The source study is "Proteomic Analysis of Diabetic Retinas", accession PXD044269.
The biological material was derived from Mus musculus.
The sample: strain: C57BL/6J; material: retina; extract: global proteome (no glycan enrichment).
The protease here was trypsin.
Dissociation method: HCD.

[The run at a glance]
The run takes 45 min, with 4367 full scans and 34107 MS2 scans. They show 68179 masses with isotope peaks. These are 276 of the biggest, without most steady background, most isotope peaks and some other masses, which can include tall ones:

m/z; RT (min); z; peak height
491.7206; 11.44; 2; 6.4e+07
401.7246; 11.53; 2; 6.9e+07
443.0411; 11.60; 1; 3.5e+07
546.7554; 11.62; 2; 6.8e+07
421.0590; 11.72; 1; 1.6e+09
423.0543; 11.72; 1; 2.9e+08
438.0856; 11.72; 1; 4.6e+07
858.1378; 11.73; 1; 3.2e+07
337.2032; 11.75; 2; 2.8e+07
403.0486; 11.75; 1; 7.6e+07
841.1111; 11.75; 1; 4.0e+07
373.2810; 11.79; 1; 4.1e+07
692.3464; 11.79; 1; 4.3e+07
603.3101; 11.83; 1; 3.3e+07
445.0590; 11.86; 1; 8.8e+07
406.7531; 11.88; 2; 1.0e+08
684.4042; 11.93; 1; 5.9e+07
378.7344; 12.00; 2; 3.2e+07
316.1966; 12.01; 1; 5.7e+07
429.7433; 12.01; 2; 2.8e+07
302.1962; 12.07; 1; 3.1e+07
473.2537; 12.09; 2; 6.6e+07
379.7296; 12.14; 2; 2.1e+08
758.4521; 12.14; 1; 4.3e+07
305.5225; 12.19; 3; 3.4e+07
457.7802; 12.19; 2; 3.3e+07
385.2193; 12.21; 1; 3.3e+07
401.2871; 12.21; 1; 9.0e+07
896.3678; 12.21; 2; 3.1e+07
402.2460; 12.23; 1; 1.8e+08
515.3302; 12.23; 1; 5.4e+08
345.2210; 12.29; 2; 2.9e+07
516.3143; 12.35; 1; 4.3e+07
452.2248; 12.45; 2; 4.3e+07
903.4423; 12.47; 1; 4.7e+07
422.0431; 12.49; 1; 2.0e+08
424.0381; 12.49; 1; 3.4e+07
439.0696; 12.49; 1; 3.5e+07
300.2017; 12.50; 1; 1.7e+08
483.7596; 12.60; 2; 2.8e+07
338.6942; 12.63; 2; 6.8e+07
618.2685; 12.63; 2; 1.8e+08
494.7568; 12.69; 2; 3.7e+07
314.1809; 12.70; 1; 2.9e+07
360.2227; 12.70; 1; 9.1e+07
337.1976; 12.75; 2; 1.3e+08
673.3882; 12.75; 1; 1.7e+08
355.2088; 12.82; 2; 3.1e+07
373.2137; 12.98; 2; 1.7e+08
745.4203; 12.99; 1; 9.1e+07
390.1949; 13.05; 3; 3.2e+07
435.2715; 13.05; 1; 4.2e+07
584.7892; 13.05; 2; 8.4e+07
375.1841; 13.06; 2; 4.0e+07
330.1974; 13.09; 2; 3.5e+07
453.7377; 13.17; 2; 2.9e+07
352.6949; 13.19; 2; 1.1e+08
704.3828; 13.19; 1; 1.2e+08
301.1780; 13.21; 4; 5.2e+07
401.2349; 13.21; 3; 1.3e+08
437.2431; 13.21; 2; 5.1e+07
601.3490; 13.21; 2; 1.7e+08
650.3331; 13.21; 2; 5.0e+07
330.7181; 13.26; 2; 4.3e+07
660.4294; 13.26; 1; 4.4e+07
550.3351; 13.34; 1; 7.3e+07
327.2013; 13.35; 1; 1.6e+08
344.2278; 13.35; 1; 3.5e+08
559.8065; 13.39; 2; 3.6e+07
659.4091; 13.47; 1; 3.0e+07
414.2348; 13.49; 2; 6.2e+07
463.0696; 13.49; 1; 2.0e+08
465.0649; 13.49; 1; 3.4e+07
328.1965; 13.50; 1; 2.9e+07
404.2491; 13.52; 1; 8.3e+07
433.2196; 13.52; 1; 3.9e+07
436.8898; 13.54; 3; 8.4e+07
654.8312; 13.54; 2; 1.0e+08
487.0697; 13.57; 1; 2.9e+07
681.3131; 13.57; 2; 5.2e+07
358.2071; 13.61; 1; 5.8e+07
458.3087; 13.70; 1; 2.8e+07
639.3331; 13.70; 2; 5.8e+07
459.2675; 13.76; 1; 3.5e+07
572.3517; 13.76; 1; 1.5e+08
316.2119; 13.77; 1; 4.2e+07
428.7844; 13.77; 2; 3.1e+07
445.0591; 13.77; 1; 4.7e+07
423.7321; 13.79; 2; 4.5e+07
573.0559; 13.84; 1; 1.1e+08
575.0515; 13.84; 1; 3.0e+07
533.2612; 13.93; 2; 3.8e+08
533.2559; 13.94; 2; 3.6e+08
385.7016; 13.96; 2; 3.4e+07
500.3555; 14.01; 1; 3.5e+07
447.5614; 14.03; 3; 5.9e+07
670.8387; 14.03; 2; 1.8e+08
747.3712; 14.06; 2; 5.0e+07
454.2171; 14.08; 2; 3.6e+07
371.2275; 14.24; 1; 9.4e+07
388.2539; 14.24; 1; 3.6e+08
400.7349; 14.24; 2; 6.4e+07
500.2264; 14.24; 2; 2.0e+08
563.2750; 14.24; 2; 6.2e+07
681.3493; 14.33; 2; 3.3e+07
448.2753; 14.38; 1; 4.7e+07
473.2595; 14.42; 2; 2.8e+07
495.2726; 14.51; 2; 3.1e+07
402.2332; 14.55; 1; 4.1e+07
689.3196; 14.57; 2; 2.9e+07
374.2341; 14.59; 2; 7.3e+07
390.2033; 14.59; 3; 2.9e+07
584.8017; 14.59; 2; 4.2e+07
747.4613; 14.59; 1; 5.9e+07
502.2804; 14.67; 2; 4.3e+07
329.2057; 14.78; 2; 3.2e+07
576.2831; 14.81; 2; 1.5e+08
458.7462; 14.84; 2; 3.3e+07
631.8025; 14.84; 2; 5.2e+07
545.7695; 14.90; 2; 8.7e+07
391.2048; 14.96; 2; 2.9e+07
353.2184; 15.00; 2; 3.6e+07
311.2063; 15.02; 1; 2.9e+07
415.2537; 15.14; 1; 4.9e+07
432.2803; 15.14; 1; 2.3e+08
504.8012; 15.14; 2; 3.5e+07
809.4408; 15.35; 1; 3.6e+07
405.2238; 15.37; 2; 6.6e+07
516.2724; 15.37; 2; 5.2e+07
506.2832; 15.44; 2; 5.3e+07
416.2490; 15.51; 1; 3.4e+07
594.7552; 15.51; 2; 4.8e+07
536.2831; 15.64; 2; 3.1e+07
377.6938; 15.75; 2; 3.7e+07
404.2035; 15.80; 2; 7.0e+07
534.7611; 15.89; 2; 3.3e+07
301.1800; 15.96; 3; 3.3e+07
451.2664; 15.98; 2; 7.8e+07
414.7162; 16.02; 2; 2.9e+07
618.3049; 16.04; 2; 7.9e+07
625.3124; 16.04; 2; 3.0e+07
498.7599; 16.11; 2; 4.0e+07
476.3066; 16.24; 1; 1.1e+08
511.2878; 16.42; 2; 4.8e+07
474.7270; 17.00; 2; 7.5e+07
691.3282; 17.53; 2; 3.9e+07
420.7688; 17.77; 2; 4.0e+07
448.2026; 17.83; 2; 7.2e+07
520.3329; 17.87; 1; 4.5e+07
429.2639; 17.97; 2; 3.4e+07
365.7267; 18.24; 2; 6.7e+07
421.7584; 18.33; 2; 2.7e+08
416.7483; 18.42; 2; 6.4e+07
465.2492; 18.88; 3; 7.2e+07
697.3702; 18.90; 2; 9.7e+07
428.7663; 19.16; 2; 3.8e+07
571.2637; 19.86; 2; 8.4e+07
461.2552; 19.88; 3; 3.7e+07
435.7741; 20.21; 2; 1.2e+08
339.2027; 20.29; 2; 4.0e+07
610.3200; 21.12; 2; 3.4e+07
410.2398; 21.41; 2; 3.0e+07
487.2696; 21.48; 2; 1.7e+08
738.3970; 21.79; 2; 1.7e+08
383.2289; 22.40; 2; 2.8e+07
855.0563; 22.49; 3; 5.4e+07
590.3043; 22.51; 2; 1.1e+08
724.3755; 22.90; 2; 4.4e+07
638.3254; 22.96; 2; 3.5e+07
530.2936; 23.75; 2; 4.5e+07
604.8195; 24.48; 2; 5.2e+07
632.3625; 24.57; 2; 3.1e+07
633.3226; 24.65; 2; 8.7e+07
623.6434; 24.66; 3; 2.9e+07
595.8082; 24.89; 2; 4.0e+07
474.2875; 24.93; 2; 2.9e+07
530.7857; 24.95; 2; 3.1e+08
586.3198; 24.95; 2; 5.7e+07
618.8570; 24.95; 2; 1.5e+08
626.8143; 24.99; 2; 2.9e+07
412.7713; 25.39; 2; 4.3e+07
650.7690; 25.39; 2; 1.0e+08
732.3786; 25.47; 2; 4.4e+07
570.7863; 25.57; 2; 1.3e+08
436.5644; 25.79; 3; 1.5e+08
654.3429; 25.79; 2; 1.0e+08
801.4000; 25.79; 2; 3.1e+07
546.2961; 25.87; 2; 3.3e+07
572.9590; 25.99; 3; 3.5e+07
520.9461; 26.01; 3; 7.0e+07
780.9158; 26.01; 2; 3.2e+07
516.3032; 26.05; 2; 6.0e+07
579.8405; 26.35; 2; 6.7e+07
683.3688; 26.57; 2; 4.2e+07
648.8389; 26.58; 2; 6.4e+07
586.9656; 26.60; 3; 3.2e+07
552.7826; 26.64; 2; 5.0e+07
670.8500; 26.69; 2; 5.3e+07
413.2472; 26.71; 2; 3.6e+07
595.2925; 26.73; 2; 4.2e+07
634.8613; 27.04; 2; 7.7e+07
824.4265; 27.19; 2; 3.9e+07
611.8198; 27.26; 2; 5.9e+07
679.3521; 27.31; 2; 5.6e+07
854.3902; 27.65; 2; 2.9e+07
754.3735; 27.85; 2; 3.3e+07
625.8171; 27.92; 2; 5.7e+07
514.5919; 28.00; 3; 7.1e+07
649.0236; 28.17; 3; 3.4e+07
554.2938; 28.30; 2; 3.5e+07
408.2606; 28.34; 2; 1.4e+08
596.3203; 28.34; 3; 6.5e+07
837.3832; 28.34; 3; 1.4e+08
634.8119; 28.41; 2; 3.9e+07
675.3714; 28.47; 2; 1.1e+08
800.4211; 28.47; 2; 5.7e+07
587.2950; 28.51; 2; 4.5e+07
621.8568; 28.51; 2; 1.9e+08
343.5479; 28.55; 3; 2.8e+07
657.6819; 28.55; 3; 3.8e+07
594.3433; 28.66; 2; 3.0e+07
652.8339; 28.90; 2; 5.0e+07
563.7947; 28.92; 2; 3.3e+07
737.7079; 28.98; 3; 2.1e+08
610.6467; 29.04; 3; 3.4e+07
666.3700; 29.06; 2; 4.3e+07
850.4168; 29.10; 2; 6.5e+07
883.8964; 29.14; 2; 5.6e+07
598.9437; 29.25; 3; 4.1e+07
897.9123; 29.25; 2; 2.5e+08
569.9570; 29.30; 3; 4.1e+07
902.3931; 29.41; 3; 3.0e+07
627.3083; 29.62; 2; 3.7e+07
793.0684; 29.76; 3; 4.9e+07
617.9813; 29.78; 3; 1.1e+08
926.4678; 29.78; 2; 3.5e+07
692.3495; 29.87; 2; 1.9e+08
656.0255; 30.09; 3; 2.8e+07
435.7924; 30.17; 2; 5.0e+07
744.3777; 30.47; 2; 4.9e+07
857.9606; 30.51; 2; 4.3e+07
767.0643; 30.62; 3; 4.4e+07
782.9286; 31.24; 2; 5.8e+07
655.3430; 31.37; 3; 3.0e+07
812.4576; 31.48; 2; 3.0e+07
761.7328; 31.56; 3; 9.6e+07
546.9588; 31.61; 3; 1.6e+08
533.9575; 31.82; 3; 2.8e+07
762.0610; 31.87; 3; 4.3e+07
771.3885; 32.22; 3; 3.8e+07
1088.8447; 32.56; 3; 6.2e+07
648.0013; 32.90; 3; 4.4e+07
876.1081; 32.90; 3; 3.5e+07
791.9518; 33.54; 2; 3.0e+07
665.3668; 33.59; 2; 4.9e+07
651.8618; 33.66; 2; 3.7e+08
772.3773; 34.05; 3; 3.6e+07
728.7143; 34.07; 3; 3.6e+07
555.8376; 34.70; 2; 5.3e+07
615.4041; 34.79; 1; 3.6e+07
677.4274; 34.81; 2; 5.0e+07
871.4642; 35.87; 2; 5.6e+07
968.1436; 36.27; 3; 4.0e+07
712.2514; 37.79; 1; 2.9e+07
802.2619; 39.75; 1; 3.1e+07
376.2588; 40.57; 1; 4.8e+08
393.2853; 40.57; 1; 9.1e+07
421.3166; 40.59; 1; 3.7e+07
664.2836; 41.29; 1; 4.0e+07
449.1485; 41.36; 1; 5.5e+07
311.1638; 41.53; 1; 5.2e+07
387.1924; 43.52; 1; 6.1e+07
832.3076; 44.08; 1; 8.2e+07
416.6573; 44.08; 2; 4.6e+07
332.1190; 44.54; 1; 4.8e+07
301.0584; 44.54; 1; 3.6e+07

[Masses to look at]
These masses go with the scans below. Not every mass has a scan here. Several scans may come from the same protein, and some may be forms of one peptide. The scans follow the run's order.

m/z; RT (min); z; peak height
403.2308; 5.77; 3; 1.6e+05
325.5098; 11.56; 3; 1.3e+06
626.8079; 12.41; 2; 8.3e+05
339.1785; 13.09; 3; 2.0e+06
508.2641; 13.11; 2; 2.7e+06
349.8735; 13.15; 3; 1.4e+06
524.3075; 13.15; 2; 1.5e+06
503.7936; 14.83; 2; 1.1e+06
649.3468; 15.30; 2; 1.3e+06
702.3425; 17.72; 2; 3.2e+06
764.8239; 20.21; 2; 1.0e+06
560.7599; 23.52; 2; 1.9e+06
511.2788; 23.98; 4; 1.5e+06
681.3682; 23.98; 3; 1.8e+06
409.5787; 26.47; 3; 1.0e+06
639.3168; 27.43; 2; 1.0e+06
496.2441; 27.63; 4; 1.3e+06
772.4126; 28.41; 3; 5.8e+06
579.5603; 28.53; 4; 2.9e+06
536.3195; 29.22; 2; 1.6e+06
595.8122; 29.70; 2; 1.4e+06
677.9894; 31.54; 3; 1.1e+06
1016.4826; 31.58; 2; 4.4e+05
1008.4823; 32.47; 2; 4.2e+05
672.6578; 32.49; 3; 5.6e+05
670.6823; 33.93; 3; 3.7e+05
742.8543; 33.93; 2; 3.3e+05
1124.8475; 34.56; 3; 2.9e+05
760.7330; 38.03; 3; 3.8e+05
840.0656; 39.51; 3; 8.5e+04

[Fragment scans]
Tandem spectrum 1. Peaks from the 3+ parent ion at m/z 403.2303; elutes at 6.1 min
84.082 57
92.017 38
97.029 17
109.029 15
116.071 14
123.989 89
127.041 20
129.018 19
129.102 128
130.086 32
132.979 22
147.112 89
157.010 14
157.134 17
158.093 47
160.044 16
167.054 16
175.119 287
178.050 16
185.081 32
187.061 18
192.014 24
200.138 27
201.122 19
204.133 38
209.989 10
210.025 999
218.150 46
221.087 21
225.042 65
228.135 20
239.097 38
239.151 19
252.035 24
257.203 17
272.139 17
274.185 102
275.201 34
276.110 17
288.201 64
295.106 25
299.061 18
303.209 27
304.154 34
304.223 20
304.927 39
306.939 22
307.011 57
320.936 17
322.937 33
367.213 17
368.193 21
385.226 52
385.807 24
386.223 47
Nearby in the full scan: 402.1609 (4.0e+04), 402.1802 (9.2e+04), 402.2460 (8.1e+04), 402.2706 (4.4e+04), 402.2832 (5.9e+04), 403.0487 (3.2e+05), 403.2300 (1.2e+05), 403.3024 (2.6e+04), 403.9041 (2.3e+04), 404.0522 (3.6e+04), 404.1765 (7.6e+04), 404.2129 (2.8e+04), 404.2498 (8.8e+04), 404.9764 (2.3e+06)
Assignments: no ion series assigned
Ranked matches: not identified

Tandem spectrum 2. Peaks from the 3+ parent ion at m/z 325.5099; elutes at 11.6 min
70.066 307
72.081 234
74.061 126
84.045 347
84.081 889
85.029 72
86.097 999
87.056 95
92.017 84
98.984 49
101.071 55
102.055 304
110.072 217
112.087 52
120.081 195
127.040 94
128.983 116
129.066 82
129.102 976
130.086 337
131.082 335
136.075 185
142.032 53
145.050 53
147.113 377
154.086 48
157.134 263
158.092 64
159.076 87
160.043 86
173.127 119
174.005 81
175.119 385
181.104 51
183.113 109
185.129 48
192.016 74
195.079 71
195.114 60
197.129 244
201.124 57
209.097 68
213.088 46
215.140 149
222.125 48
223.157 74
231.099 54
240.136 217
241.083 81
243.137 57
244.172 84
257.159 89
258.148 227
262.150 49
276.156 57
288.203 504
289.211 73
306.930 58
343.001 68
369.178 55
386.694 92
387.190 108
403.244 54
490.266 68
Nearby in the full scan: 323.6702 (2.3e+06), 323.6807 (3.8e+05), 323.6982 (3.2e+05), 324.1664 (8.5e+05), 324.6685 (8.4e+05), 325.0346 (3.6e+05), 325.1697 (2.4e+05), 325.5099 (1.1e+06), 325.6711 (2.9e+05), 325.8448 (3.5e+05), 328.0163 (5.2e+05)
Assignments: 74.061 y1^2, 84.045 imm(E-H2O), 84.081 imm(K-NH3), 86.097 imm(L/I), 87.056 imm(N), 101.071 imm(Q), 102.055 imm(E), 129.102 y1-H2O, 130.086 y1-NH3, 131.082 y2^2, 147.113 y1, 195.114 y3^2, 197.129 b2-H2O, 215.140 b2, 243.137 y4-NH3^2
Ranked matches:
1) TIEELQNK	80%
Protein: Keratin, type I cytoskeletal 17 (KRT17, Q04695, Homo sapiens) (or a close relative), a common contaminant, if the peptide is right

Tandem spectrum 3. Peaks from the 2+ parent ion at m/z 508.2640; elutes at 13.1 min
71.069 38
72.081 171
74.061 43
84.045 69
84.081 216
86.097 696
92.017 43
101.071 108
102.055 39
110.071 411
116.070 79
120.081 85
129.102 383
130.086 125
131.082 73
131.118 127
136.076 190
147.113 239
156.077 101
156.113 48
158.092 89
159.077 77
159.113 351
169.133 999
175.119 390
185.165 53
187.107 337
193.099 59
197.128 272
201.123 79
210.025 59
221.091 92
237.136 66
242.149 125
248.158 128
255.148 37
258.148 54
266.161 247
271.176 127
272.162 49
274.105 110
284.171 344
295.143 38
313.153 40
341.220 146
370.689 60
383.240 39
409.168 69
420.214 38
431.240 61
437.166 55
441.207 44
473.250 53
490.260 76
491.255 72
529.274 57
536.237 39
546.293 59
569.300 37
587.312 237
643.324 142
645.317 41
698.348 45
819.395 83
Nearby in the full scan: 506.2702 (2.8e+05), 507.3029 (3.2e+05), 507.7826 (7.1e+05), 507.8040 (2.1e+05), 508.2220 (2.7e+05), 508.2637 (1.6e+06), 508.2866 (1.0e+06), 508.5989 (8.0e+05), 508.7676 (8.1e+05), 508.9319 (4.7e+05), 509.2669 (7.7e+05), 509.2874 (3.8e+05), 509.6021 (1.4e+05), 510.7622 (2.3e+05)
Assignments: 72.081 imm(V), 74.061 imm(T), 84.081 imm(K-NH3), 110.071 imm(H), 129.102 y1-H2O, 130.086 y1-NH3, 136.076 imm(Y), 147.113 y1, 169.133 a2, 197.128 b2, 266.161 y2-H2O, 274.105 internal TGD, 284.171 y2, 383.240 y3, 437.166 internal TGDY, 529.274 y4-NH3, 643.324 y5-H2O, 819.395 y7
Ranked matches:
1) PVTGDYVHK	99%
Protein: V-type proton ATPase 116 kDa subunit a 1 (Atp6v0a1, Q9Z1G4)

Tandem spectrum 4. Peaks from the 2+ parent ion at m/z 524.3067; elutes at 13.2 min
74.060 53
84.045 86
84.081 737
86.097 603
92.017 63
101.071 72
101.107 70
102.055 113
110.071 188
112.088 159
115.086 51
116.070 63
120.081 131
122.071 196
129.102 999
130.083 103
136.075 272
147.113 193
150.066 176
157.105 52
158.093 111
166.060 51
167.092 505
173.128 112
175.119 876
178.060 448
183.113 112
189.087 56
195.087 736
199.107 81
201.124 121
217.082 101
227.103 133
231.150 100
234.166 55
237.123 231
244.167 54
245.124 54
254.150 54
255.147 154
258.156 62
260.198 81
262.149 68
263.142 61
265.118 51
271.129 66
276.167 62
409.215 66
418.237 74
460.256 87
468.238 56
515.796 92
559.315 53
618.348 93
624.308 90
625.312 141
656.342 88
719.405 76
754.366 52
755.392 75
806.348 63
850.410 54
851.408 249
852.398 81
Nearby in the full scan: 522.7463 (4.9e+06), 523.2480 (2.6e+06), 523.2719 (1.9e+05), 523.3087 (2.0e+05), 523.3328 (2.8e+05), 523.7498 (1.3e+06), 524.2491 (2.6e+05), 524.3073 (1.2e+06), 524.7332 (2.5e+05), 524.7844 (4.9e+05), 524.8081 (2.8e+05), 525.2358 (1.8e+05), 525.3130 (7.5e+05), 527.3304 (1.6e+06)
Assignments: 84.045 imm(E-H2O), 84.081 imm(K-NH3), 101.107 a1, 102.055 imm(E), 112.088 imm(R-NH3), 120.081 imm(F), 158.093 y1-NH3, 175.119 y1, 258.156 b2-H2O, 276.167 b2, 460.256 y7^2, 515.796 prec-NH3^2, 656.342 y5-NH3
Ranked matches:
1) KFVNEVRR	85%
Protein: V-type proton ATPase 116 kDa subunit a 1 (Atp6v0a1, Q9Z1G4) (or a close relative)

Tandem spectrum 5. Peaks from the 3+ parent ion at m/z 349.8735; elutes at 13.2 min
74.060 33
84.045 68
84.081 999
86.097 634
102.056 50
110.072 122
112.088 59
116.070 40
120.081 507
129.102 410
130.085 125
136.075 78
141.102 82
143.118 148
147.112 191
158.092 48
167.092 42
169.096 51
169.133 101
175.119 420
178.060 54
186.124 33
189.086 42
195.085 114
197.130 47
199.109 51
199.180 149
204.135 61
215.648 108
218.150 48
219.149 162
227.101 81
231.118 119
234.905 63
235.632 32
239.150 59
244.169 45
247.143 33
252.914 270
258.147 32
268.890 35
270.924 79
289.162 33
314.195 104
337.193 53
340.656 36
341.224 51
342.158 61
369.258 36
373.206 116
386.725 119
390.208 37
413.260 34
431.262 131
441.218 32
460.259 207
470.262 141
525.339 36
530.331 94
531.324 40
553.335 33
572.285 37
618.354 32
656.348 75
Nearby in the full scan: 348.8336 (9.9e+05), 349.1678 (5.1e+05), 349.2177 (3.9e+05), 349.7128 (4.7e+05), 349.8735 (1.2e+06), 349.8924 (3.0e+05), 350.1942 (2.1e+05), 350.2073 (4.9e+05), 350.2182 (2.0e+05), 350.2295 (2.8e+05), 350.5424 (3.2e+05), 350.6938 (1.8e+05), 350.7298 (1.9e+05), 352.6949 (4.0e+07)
Assignments: 84.045 imm(E-H2O), 84.081 imm(K-NH3), 102.056 imm(E), 112.088 imm(R-NH3), 120.081 imm(F), 158.092 y1-NH3, 175.119 y1, 215.648 y3^2, 314.195 y2-NH3, 337.193 y5^2, 386.725 y6^2, 413.260 y3-NH3, 460.259 y7^2, 656.348 y5-NH3
Ranked matches:
1) KFVNEVRR	99%
Protein: V-type proton ATPase 116 kDa subunit a 1 (Atp6v0a1, Q9Z1G4) (or a close relative)

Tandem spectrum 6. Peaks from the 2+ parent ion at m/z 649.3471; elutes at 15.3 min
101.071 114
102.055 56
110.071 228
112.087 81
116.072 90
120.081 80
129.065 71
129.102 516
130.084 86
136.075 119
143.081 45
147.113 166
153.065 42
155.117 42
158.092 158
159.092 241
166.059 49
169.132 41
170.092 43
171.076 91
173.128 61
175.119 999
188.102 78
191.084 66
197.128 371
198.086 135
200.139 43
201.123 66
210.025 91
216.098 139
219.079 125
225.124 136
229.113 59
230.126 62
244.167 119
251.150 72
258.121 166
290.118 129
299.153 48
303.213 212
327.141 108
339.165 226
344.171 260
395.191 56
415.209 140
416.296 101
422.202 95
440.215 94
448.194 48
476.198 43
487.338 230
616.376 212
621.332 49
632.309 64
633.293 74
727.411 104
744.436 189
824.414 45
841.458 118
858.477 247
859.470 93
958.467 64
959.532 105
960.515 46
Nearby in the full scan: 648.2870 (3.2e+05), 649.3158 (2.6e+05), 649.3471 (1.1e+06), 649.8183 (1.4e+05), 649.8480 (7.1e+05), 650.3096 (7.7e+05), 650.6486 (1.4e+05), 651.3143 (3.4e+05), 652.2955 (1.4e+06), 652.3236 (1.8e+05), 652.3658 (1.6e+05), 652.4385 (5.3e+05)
Assignments: 101.071 imm(Q), 102.055 imm(E), 112.087 imm(R-NH3), 158.092 y1-NH3, 175.119 y1, 188.102 internal NT-CO, 197.128 a2, 198.086 internal NT-H2O, 216.098 internal NT, 225.124 b2, 303.213 y2, 339.165 b3, 416.296 y3, 422.202 b4-H2O, 440.215 b4, 487.338 y4, 616.376 y5, 727.411 y6-NH3, 744.436 y6, 841.458 y7-NH3, 858.477 y7, 959.532 y8
Ranked matches:
1) [Glu->pyro-Glu]-EINTNQEALKR	75%
Protein: V-type proton ATPase 116 kDa subunit a 1 (Atp6v0a1, Q9Z1G4), if the peptide is right

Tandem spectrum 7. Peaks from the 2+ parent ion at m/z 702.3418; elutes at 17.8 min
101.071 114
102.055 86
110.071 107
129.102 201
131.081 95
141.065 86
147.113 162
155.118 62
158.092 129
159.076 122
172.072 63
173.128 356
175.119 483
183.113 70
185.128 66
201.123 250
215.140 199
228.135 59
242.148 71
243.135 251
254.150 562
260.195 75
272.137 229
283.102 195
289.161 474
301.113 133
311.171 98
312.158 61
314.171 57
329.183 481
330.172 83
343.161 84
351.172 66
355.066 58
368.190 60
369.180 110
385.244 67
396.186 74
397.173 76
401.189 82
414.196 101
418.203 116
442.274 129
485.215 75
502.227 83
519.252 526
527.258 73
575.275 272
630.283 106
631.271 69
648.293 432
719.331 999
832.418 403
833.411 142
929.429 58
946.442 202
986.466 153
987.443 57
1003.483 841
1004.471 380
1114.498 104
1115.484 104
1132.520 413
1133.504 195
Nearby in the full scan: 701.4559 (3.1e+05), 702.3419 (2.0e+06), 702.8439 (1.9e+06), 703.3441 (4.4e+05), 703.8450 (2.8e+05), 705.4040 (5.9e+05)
Assignments: 102.055 imm(E), 131.081 a2, 141.065 b2-H2O, 158.092 y1-NH3, 159.076 b2, 172.072 internal GN, 173.128 internal SL-CO, 175.119 y1, 183.113 internal SL-H2O, 185.128 internal LA, 201.123 internal SL, 215.140 internal LE-CO, 228.135 internal NL, 243.135 internal LE, 254.150 b3-H2O, 272.137 y2-NH3, 283.102 internal EGN-H2O, 289.161 y2, 301.113 internal EGN, 314.171 internal LAE, 414.196 internal LEGN, 418.203 y3, 502.227 y4-NH3, 519.252 y4, 630.283 y5-H2O, 631.271 y5-NH3, 648.293 y5, 719.331 y6, 832.418 y7, 929.429 y8-NH3, 1003.483 y9, 1115.484 y10-NH3, 1132.520 y10
Ranked matches:
1) ASLEGNLAETENR	99%
Protein: Keratin, type I cytoskeletal 17 (KRT17, Q04695, Homo sapiens) (or a close relative), a common contaminant

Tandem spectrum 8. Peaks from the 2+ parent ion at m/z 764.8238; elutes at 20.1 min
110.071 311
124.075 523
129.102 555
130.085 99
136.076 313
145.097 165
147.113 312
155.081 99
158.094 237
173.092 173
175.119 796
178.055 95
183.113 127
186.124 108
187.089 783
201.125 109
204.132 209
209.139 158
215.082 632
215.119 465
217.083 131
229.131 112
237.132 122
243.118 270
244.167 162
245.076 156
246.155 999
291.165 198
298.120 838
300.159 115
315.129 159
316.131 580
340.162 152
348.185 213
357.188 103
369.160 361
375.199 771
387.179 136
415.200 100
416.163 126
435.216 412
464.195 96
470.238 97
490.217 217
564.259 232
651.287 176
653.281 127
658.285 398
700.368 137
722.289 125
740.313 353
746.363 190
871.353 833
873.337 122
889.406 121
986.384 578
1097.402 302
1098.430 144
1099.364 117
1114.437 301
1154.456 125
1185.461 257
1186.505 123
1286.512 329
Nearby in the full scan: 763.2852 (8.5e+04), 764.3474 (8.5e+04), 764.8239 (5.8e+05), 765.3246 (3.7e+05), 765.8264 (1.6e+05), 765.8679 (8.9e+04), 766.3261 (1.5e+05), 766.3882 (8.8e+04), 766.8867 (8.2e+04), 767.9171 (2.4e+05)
Assignments: 136.076 imm(Y), 158.094 y1-NH3, 175.119 y1, 229.131 y2-NH3, 243.118 b2-H2O, 246.155 y2, 315.129 internal AQD, 357.188 y3-H2O, 375.199 y3, 415.200 b4, 490.217 y4, 653.281 y5, 658.285 b6, 740.313 y6, 871.353 y7, 986.384 y8, 1097.402 y9-NH3, 1114.437 y9, 1154.456 b10, 1185.461 y10
Ranked matches:
1) M[Oxidation]LT[Dehydrated]AQDMSYDEAR	45%
Protein: Spectrin beta chain, non-erythrocytic 1 (Sptbn1, Q62261), if the peptide is right

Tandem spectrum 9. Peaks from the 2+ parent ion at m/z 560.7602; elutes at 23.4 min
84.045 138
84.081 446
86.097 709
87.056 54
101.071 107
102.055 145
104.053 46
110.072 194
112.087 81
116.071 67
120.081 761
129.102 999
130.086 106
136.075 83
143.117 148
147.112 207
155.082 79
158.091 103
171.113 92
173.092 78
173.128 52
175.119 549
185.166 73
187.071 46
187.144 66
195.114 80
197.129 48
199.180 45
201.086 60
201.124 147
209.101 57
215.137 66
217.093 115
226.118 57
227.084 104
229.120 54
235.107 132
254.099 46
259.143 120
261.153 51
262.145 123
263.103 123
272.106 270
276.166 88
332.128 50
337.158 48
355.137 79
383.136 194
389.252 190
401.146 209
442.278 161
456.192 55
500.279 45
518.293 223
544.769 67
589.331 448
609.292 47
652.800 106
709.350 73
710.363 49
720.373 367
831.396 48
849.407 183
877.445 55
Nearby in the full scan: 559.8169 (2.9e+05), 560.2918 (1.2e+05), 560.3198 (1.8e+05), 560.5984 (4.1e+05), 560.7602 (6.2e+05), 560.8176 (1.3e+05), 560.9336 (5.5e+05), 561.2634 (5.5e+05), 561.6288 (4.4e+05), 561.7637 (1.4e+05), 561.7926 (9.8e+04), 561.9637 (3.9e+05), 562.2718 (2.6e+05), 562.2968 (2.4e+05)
Assignments: 84.045 imm(E-H2O), 84.081 imm(K-NH3), 86.097 imm(L/I), 102.055 imm(E), 104.053 imm(M), 112.087 imm(R-NH3), 158.091 y1-NH3, 175.119 y1, 254.099 b2-H2O, 259.143 y2-NH3, 272.106 b2, 276.166 y2, 332.128 internal EMA, 383.136 b3-H2O, 389.252 y3, 401.146 b3, 500.279 y4-H2O, 518.293 y4, 589.331 y5, 720.373 y6, 831.396 y7-H2O, 849.407 y7
Ranked matches:
1) C[Pyro-carbamidomethyl]KEMAELTR	75%
Protein: Spectrin beta chain, non-erythrocytic 1 (Sptbn1, Q62261), if the peptide is right

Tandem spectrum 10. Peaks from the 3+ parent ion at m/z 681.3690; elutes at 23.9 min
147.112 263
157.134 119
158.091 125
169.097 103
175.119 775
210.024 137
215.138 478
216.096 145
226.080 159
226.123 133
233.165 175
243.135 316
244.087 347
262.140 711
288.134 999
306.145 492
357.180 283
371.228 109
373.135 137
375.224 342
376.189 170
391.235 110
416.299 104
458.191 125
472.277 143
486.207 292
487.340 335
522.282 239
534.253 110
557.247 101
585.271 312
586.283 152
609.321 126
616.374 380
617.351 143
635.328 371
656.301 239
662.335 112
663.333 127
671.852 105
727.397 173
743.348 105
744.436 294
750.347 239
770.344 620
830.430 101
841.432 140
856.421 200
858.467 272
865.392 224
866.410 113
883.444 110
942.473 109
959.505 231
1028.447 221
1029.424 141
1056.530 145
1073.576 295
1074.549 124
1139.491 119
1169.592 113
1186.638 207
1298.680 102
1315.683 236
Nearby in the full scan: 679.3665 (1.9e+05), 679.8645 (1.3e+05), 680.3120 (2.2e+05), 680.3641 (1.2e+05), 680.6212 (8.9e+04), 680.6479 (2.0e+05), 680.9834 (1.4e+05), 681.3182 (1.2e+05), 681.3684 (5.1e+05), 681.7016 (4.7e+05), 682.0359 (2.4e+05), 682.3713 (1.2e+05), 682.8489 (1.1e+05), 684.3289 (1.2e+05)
Assignments: 158.091 y1-NH3, 175.119 y1, 215.138 a2, 243.135 b2, 357.180 b3, 371.228 internal ELK, 373.135 internal ENE, 416.299 y3, 487.340 y4, 616.374 y5, 727.397 b6, 744.436 y6, 858.467 y7, 1056.530 y9-NH3, 1073.576 y9, 1186.638 y10, 1298.680 b11, 1315.683 y11
Ranked matches:
1) IENELKEINTNQEALKR	99%
Protein: V-type proton ATPase 116 kDa subunit a 1 (Atp6v0a1, Q9Z1G4)

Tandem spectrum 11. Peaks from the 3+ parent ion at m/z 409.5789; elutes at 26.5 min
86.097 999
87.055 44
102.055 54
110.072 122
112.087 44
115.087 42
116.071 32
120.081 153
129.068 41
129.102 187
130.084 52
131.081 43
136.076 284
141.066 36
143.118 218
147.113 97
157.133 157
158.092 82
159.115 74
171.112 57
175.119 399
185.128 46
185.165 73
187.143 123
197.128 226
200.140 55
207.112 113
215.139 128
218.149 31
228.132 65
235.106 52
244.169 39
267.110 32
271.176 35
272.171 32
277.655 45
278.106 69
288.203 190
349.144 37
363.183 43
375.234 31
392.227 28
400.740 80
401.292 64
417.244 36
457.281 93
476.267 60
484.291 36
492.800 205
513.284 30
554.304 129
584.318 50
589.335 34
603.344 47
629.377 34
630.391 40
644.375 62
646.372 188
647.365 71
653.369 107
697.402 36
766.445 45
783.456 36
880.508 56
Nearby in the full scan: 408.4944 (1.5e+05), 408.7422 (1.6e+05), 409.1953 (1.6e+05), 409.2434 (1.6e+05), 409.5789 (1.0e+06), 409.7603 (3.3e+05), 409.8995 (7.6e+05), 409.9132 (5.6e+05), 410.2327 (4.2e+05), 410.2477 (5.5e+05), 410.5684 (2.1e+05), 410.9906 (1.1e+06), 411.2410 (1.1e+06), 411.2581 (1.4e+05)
Assignments: 86.097 imm(L/I), 87.055 imm(N), 102.055 a1, 112.087 imm(R-NH3), 157.133 internal LA-CO, 158.092 y1-NH3, 175.119 y1, 185.128 internal LA, 215.139 a2, 271.176 y2-NH3, 288.203 y2, 392.227 y6-NH3^2, 400.740 y6^2, 401.292 y3, 457.281 y7^2, 484.291 y8-NH3^2, 492.800 y8^2, 644.375 y5, 697.402 b6, 783.456 y6-NH3
Ranked matches:
1) ELALRNELIR	99%
Protein: Spectrin beta chain, non-erythrocytic 1 (Sptbn1, Q62261)

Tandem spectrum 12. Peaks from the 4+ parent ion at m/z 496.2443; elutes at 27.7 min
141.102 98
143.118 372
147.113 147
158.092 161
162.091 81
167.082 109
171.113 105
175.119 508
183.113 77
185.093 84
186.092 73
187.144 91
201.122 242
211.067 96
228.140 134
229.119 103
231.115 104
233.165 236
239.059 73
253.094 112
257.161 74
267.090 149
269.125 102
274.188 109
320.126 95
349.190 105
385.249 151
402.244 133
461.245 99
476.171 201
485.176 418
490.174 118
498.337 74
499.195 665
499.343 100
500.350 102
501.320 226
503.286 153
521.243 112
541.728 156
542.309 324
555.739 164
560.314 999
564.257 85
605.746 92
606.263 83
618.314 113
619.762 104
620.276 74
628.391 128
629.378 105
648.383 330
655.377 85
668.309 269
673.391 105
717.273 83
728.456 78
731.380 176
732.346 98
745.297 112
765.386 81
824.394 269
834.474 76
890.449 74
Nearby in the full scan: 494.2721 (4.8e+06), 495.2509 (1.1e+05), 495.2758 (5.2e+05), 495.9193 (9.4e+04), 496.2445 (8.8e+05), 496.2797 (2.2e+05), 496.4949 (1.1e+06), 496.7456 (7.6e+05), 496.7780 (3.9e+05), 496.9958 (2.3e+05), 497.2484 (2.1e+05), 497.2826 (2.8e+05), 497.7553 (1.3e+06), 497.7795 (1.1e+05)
Assignments: 158.092 y1-NH3, 175.119 y1, 257.161 y2-NH3, 267.090 b2-H2O, 274.188 y2, 402.244 y3, 499.195 b8^2, 503.286 y4, 542.309 y5-H2O, 555.739 b9^2, 560.314 y5, 619.762 b10^2, 655.377 y6-H2O, 673.391 y6, 745.297 b6
Ranked matches:
1) M[Oxidation]HT[Dehydrated]TFEHDIQALGTQVR	25%
2) M[Oxidation]HTT[Dehydrated]FEHDIQALGTQVR	25%
3) M[Oxidation]HTTFE[Dehydrated]HDIQALGTQVR	20%
4) M[Oxidation]HTTFEHD[Dehydrated]IQALGTQVR	15%
Localization is not certain.
Protein: Spectrin beta chain, non-erythrocytic 1 (Sptbn1, Q62261)

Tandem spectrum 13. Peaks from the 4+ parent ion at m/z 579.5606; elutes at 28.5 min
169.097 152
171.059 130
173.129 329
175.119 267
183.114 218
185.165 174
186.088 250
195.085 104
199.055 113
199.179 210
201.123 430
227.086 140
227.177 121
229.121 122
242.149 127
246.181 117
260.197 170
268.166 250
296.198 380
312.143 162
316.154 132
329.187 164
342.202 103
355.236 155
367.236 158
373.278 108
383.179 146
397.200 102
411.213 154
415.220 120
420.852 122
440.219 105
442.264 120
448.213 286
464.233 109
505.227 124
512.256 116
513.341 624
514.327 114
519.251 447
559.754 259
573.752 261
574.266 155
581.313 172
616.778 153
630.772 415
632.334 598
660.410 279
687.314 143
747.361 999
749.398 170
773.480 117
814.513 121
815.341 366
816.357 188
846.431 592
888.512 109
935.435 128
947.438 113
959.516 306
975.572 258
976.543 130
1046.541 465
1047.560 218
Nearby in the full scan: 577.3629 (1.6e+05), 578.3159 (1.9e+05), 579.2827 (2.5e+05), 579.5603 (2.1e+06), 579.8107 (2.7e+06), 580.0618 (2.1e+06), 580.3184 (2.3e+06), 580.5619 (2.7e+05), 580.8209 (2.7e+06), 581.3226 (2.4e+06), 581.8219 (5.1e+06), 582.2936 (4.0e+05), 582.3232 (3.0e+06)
Assignments: 227.086 b2-H2O, 260.197 y2, 373.278 y3, 420.852 b12^3, 505.227 b10^2, 512.256 b5-H2O, 573.752 b11^2, 630.772 b12^2, 687.314 b13^2
Ranked matches:
1) M[Oxidation]PLATSTD[Dehydrated]HGHNLQTVQLLIK	10%
2) M[Oxidation]PLAT[Dehydrated]STDHGHNLQTVQLLIK	5%
3) M[Oxidation]PLATST[Dehydrated]DHGHNLQTVQLLIK	5%
Localization is not certain.
Protein: Spectrin beta chain, non-erythrocytic 1 (Sptbn1, Q62261), if the peptide is right

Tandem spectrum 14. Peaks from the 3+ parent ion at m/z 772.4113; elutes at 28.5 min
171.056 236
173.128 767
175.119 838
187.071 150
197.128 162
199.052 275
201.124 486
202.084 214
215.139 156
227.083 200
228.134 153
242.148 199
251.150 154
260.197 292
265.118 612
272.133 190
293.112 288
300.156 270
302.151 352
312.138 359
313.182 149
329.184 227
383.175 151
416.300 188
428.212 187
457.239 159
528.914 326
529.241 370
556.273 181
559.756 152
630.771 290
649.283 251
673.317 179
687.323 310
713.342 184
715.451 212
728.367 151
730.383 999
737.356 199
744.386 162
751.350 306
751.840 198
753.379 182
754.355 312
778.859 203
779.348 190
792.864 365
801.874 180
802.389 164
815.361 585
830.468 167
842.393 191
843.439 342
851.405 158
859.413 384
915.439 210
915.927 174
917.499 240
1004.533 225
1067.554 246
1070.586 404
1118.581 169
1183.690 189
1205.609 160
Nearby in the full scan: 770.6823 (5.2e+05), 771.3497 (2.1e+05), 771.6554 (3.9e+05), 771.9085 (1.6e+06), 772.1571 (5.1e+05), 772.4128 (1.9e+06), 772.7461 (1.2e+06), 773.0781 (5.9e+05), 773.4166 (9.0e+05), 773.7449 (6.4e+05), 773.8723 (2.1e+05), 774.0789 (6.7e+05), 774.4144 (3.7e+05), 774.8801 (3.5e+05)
Assignments: no ion series assigned
Ranked matches: unknown

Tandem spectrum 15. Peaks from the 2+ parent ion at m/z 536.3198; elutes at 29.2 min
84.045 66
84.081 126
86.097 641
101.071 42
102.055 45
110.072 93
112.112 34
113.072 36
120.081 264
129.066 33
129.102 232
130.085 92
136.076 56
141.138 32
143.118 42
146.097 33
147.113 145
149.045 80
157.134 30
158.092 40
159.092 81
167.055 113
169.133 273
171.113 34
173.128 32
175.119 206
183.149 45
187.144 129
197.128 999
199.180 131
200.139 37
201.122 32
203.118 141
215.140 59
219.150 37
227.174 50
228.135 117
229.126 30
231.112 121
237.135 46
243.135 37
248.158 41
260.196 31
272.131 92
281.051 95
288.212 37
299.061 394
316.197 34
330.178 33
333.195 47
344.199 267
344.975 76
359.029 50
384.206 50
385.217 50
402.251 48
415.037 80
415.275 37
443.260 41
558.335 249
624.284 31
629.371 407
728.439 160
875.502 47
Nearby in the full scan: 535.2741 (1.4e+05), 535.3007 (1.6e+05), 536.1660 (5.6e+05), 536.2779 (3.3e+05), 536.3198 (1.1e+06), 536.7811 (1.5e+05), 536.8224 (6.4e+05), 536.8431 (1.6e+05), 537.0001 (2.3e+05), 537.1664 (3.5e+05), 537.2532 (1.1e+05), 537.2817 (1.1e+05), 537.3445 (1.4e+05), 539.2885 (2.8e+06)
Assignments: 86.097 imm(L/I), 101.071 internal AG-CO, 112.112 a1, 120.081 imm(F), 129.066 internal AG, 143.118 internal VA-CO, 158.092 y1-NH3, 169.133 a2, 171.113 internal VA, 175.119 y1, 197.128 b2, 200.139 internal IN-CO, 228.135 internal IN, 272.131 y2-NH3, 316.197 a3, 344.199 b3, 385.217 y3-NH3, 443.260 b4, 558.335 y5, 629.371 y6, 728.439 y7, 875.502 y8
Ranked matches:
1) [Delta:H(2)C(2)]-LGFVAGVINR	85%
Protein: V-type proton ATPase 116 kDa subunit a 1 (Atp6v0a1, Q9Z1G4)

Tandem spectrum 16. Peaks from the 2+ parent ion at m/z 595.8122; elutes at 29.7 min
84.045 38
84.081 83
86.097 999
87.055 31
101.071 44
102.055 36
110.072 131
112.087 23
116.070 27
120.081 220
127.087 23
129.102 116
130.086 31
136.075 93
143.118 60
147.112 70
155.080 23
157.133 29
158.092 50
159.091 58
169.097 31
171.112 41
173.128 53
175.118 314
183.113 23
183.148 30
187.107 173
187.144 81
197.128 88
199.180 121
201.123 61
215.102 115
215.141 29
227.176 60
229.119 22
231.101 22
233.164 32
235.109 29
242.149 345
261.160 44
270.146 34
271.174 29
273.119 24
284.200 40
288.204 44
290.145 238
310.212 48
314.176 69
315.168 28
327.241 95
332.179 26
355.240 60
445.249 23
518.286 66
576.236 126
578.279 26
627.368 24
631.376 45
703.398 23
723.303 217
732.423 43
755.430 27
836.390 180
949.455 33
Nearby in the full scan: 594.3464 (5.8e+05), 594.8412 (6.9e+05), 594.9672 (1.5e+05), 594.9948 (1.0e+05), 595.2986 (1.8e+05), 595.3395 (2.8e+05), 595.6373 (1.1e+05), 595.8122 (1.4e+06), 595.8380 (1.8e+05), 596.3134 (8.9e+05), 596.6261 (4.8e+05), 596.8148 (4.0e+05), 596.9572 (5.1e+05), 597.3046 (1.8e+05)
Assignments: 86.097 imm(L/I), 87.055 imm(N), 101.071 a2, 112.087 imm(R-NH3), 120.081 imm(F), 143.118 internal GL-CO, 158.092 y1-NH3, 171.112 internal GL, 175.118 y1, 199.180 internal LI-CO, 227.176 internal LI, 233.164 internal LF-CO, 242.149 b3, 261.160 internal LF, 273.119 y2-NH3, 290.145 y2, 576.236 y5, 723.303 y6, 836.390 y7
Ranked matches:
1) AGLILFGNDDR	99%
Protein: Cytosolic 10-formyltetrahydrofolate dehydrogenase (Aldh1l1, Q8R0Y6)

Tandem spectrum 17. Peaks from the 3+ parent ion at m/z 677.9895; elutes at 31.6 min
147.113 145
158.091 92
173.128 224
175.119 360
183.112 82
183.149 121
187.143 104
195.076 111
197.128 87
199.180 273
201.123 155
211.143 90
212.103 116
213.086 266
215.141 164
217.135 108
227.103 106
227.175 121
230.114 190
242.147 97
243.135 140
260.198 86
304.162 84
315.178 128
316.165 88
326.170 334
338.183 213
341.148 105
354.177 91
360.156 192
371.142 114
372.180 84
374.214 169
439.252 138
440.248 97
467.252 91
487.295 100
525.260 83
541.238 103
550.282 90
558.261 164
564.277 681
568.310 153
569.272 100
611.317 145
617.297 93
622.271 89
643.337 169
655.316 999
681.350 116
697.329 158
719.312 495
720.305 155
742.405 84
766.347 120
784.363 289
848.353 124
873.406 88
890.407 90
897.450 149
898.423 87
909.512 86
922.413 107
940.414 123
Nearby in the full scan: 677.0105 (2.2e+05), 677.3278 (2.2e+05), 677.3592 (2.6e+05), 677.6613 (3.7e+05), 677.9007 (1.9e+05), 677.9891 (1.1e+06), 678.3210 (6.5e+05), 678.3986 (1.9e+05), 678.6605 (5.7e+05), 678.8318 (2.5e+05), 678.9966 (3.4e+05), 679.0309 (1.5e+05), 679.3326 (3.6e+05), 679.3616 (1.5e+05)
Assignments: 158.091 y1-NH3, 175.119 y1, 195.076 b2-H2O, 213.086 b2, 315.178 y3-CH4SO, 326.170 b3, 360.156 y6^2, 439.252 b4, 550.282 b5-H2O, 558.261 y5-CH4SO, 622.271 y5, 655.316 y6-CH4SO, 697.329 b6, 719.312 y6, 766.347 b7-H2O, 784.363 b7, 848.353 y7, 940.414 b9-H2O
Ranked matches:
1) PDLLEESSSLLEPNEM[Oxidation]GR	99%
Protein: V-type proton ATPase 116 kDa subunit a 1 (Atp6v0a1, Q9Z1G4)

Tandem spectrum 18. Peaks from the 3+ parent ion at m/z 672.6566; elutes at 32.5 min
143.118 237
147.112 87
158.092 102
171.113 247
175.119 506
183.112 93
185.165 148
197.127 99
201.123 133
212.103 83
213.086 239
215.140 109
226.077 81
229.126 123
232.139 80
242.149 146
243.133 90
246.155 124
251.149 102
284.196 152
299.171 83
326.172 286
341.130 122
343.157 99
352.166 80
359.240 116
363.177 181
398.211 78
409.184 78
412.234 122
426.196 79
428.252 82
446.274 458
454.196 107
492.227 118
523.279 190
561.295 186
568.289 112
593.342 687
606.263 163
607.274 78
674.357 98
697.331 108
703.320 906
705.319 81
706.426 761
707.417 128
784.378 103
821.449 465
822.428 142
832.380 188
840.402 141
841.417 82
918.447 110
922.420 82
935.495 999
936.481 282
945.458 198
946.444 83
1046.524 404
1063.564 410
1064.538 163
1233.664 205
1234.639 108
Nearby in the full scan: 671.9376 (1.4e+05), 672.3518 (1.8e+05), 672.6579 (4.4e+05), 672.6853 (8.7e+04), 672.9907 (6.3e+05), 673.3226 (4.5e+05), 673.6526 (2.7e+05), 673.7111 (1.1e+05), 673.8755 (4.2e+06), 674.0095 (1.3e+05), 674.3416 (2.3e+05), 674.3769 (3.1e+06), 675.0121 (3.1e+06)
Compared with scan 17, this peptide measures about 16.00 Da lighter. The peaks in common include that scan's b2, b3, b6, b7 and y1. Shifted by that mass, divided by the ion's charge: scan 17's y5 to 606.263, y6 to 703.320, y6^2 to 352.166.
Assignments: 158.092 y1-NH3, 175.119 y1, 213.086 b2, 232.139 y2, 326.172 b3, 343.157 y6-H2O^2, 352.166 y6^2, 363.177 y3, 492.227 y4, 568.289 b5, 606.263 y5, 697.331 b6, 703.320 y6, 784.378 b7, 945.458 y8
Ranked matches:
1) PDLLEESSSLLEPNEMGR	99%
Protein: V-type proton ATPase 116 kDa subunit a 1 (Atp6v0a1, Q9Z1G4)

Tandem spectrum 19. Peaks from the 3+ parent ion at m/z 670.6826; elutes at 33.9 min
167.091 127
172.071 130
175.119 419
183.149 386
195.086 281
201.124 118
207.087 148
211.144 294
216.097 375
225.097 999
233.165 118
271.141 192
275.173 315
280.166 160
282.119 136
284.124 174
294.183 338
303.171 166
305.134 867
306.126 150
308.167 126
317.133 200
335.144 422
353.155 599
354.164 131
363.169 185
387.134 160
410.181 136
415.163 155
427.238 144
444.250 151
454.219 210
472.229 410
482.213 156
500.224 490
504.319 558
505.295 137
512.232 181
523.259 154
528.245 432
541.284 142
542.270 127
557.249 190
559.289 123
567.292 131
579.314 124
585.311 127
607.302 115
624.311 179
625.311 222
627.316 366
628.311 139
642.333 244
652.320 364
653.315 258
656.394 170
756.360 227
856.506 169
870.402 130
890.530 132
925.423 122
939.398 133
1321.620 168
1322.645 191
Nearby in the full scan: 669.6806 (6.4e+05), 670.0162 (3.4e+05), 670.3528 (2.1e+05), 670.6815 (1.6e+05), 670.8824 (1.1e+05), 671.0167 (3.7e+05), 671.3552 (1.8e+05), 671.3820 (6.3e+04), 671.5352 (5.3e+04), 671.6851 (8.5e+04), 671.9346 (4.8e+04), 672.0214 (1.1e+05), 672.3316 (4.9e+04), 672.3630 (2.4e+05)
Assignments: 294.183 y2, 415.163 b4, 504.319 y4, 528.245 b5, 627.316 b6, 756.360 b7, 870.402 b8, 890.530 y8
Ranked matches:
1) M[Oxidation]VAD[Dehydrated]LVENSYSISVPIFK	40%
Protein: Vigilin (Hdlbp, Q8VDJ3), if the peptide is right

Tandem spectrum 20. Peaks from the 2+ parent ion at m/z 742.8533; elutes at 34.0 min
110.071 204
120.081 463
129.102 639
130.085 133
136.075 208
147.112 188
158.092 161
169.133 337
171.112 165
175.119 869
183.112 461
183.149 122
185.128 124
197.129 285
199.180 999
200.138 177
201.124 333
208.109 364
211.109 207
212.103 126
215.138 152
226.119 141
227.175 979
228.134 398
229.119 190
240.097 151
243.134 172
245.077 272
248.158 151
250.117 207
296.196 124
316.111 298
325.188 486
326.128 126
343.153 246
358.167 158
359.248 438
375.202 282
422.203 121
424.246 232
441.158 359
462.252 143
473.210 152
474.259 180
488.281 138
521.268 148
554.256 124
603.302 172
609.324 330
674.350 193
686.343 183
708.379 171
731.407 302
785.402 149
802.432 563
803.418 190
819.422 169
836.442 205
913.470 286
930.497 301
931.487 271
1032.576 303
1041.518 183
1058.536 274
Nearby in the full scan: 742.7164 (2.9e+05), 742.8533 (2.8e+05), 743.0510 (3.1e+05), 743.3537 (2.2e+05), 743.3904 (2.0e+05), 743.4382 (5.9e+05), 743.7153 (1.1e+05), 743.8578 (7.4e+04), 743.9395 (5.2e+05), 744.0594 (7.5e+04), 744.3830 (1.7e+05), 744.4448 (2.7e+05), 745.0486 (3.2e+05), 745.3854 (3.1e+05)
Assignments: 158.092 y1-NH3, 175.119 y1, 183.112 a2, 211.109 b2, 326.128 b3, 358.167 y3-NH3, 375.202 y3, 441.158 b4, 488.281 y4, 554.256 b5, 674.350 y5, 785.402 y6-NH3, 802.432 y6, 913.470 y7-H2O
Ranked matches:
1) [Glu->pyro-Glu]-EVDDLEQWIAER	70%
Protein: Spectrin beta chain, non-erythrocytic 1 (Sptbn1, Q62261), if the peptide is right

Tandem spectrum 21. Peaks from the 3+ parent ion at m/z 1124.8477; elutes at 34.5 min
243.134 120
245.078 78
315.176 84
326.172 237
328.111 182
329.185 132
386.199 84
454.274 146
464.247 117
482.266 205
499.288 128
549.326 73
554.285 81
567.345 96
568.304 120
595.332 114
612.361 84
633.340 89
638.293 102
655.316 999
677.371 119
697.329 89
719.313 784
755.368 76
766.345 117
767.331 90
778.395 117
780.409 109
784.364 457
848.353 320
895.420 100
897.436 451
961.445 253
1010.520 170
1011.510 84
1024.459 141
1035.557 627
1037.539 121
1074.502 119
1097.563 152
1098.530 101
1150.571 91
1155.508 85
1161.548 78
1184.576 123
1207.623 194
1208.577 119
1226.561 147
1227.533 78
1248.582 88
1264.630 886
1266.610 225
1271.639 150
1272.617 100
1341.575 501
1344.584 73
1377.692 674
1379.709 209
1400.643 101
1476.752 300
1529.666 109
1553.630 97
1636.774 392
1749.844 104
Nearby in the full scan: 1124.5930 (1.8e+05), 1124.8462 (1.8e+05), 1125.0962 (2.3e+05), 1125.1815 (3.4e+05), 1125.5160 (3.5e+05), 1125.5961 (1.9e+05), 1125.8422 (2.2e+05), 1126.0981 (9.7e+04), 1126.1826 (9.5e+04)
Compared with scan 17, the neutral mass is about 1340.57 Da heavier. Recurring here: that scan's y6 and y7. Shifted by that mass: scan 17's b2 to 1553.630 (b13 here).
Assignments: 315.176 y3-CH4SO, 326.172 internal PDL, 328.111 internal DPD, 633.340 b5, 655.316 y6-CH4SO, 719.313 y6, 780.409 b6, 848.353 y7, 895.420 b7, 897.436 y8-CH4SO, 961.445 y8, 1010.520 y9-CH4SO, 1024.459 b8, 1155.508 b9, 1161.548 y10, 1226.561 b10, 1248.582 y11, 1341.575 b11, 1553.630 b13
Ranked matches:
1) KTQQFFDEMADPDLLEESSSLLEPNEM[Oxidation]GR	90%
Protein: a variant or close relative of V-type proton ATPase 116 kDa subunit a 1 (Atp6v0a1, Q9Z1G4)

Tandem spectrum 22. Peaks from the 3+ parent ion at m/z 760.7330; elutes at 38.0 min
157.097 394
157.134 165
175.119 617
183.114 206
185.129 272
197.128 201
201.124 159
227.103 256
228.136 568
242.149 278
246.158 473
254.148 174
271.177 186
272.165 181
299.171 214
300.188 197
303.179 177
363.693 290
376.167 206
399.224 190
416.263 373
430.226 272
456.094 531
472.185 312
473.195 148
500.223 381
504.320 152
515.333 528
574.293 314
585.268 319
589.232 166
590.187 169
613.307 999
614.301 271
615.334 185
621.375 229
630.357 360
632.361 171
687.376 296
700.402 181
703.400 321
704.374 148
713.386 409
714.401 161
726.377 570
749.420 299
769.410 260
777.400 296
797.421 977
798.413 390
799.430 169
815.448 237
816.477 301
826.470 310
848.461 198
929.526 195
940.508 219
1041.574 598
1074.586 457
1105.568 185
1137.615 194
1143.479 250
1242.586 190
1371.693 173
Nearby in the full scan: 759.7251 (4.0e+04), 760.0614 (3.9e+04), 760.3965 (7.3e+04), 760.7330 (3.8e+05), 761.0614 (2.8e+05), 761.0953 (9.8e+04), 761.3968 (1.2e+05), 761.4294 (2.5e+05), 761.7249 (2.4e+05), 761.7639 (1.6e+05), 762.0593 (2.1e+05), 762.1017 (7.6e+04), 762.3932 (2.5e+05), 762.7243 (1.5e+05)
Assignments: 157.097 b2, 175.119 y1, 228.136 b3, 271.177 a4, 299.171 b4, 303.179 y2, 416.263 y3, 515.333 y4, 630.357 y5, 777.400 y6, 1041.574 y9-CH4SO, 1105.568 y9
Ranked matches:
1) GVAALQNNFFITNLM[Oxidation]DVLQR	99%
Protein: Tripartite motif-containing protein 2 (Trim2, Q9ESN6)

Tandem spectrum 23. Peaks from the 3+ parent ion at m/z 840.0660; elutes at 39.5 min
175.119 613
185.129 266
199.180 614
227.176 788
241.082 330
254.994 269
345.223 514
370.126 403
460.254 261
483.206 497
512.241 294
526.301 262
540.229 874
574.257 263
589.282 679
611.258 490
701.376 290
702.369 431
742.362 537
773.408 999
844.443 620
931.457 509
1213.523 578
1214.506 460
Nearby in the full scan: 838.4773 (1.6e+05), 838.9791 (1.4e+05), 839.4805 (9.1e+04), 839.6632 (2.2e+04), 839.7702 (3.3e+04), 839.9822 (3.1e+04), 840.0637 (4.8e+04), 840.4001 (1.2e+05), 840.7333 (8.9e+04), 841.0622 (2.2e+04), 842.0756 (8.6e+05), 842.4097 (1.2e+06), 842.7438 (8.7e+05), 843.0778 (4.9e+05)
Assignments: 175.119 y1, 185.129 internal AI, 241.082 b2, 345.223 y3, 370.126 b3, 460.254 y4, 483.206 b4, 540.229 b5, 589.282 y5, 611.258 b6, 702.369 y6, 773.408 y7, 844.443 y8, 1213.523 b11
Ranked matches:
1) [Gln->pyro-Glu]-QEELGAMVDKEMAATSAAIEDAVR	99%
Protein: Huntingtin-interacting protein 1-related protein (Hip1r, Q9JKY5)

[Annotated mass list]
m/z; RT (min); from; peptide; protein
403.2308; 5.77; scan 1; unlabelled; -
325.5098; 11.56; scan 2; TIEELQNK (uncertain); KRT17 of Homo sapiens (or a close relative), a contaminant, if the peptide is right
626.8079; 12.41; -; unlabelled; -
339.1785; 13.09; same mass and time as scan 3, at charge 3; PVTGDYVHK; Atp6v0a1
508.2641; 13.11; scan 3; PVTGDYVHK; Atp6v0a1
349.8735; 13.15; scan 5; KFVNEVRR; Atp6v0a1 (or a close relative)
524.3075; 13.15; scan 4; KFVNEVRR; Atp6v0a1 (or a close relative)
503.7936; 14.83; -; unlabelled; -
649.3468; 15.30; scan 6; [Glu->pyro-Glu]-EINTNQEALKR (uncertain); Atp6v0a1, if the peptide is right
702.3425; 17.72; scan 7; ASLEGNLAETENR; KRT17 of Homo sapiens (or a close relative), a contaminant
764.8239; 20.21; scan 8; M[Oxidation]LT[Dehydrated]AQDMSYDEAR (only a guess); Sptbn1, if the peptide is right
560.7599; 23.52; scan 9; C[Pyro-carbamidomethyl]KEMAELTR (uncertain); Sptbn1, if the peptide is right
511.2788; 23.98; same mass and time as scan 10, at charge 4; IENELKEINTNQEALKR; Atp6v0a1
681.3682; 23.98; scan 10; IENELKEINTNQEALKR; Atp6v0a1
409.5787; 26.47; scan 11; ELALRNELIR; Sptbn1
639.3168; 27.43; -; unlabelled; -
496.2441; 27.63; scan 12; M[Oxidation]HT[Dehydrated]TFEHDIQALGTQVR (site uncertain); Sptbn1
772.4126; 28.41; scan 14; unlabelled; -
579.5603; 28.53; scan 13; M[Oxidation]PLATSTD[Dehydrated]HGHNLQTVQLLIK (only a guess); Sptbn1, if the peptide is right
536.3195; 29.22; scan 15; [Delta:H(2)C(2)]-LGFVAGVINR; Atp6v0a1
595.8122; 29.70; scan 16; AGLILFGNDDR; Aldh1l1
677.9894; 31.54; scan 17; PDLLEESSSLLEPNEM[Oxidation]GR; Atp6v0a1
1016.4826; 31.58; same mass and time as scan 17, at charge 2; PDLLEESSSLLEPNEM[Oxidation]GR; Atp6v0a1
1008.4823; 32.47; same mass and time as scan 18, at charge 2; PDLLEESSSLLEPNEMGR; Atp6v0a1
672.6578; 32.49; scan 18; PDLLEESSSLLEPNEMGR; Atp6v0a1
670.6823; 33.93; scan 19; M[Oxidation]VAD[Dehydrated]LVENSYSISVPIFK (only a guess); Hdlbp, if the peptide is right
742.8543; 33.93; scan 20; [Glu->pyro-Glu]-EVDDLEQWIAER (uncertain); Sptbn1, if the peptide is right
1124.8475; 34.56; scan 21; KTQQFFDEMADPDLLEESSSLLEPNEM[Oxidation]GR; a variant or close relative of Atp6v0a1
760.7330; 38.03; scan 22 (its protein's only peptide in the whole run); GVAALQNNFFITNLM[Oxidation]DVLQR; Trim2 (rests on one peptide)
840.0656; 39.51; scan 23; [Gln->pyro-Glu]-QEELGAMVDKEMAATSAAIEDAVR; Hip1r

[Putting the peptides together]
- Scans 3, 4, 5, 10, 15, 17, 18 and 21: 6 peptides of V-type proton ATPase 116 kDa subunit a 1 (Atp6v0a1, Q9Z1G4) or of its close relatives. Scan 6 may belong here too.
- Scans 11 and 12: 2 peptides of Spectrin beta chain, non-erythrocytic 1 (Sptbn1, Q62261). These scans cover residues 407-416 and 1845-1861 of its 2363 residues. Scans 8, 9, 13 and 20 may belong here too.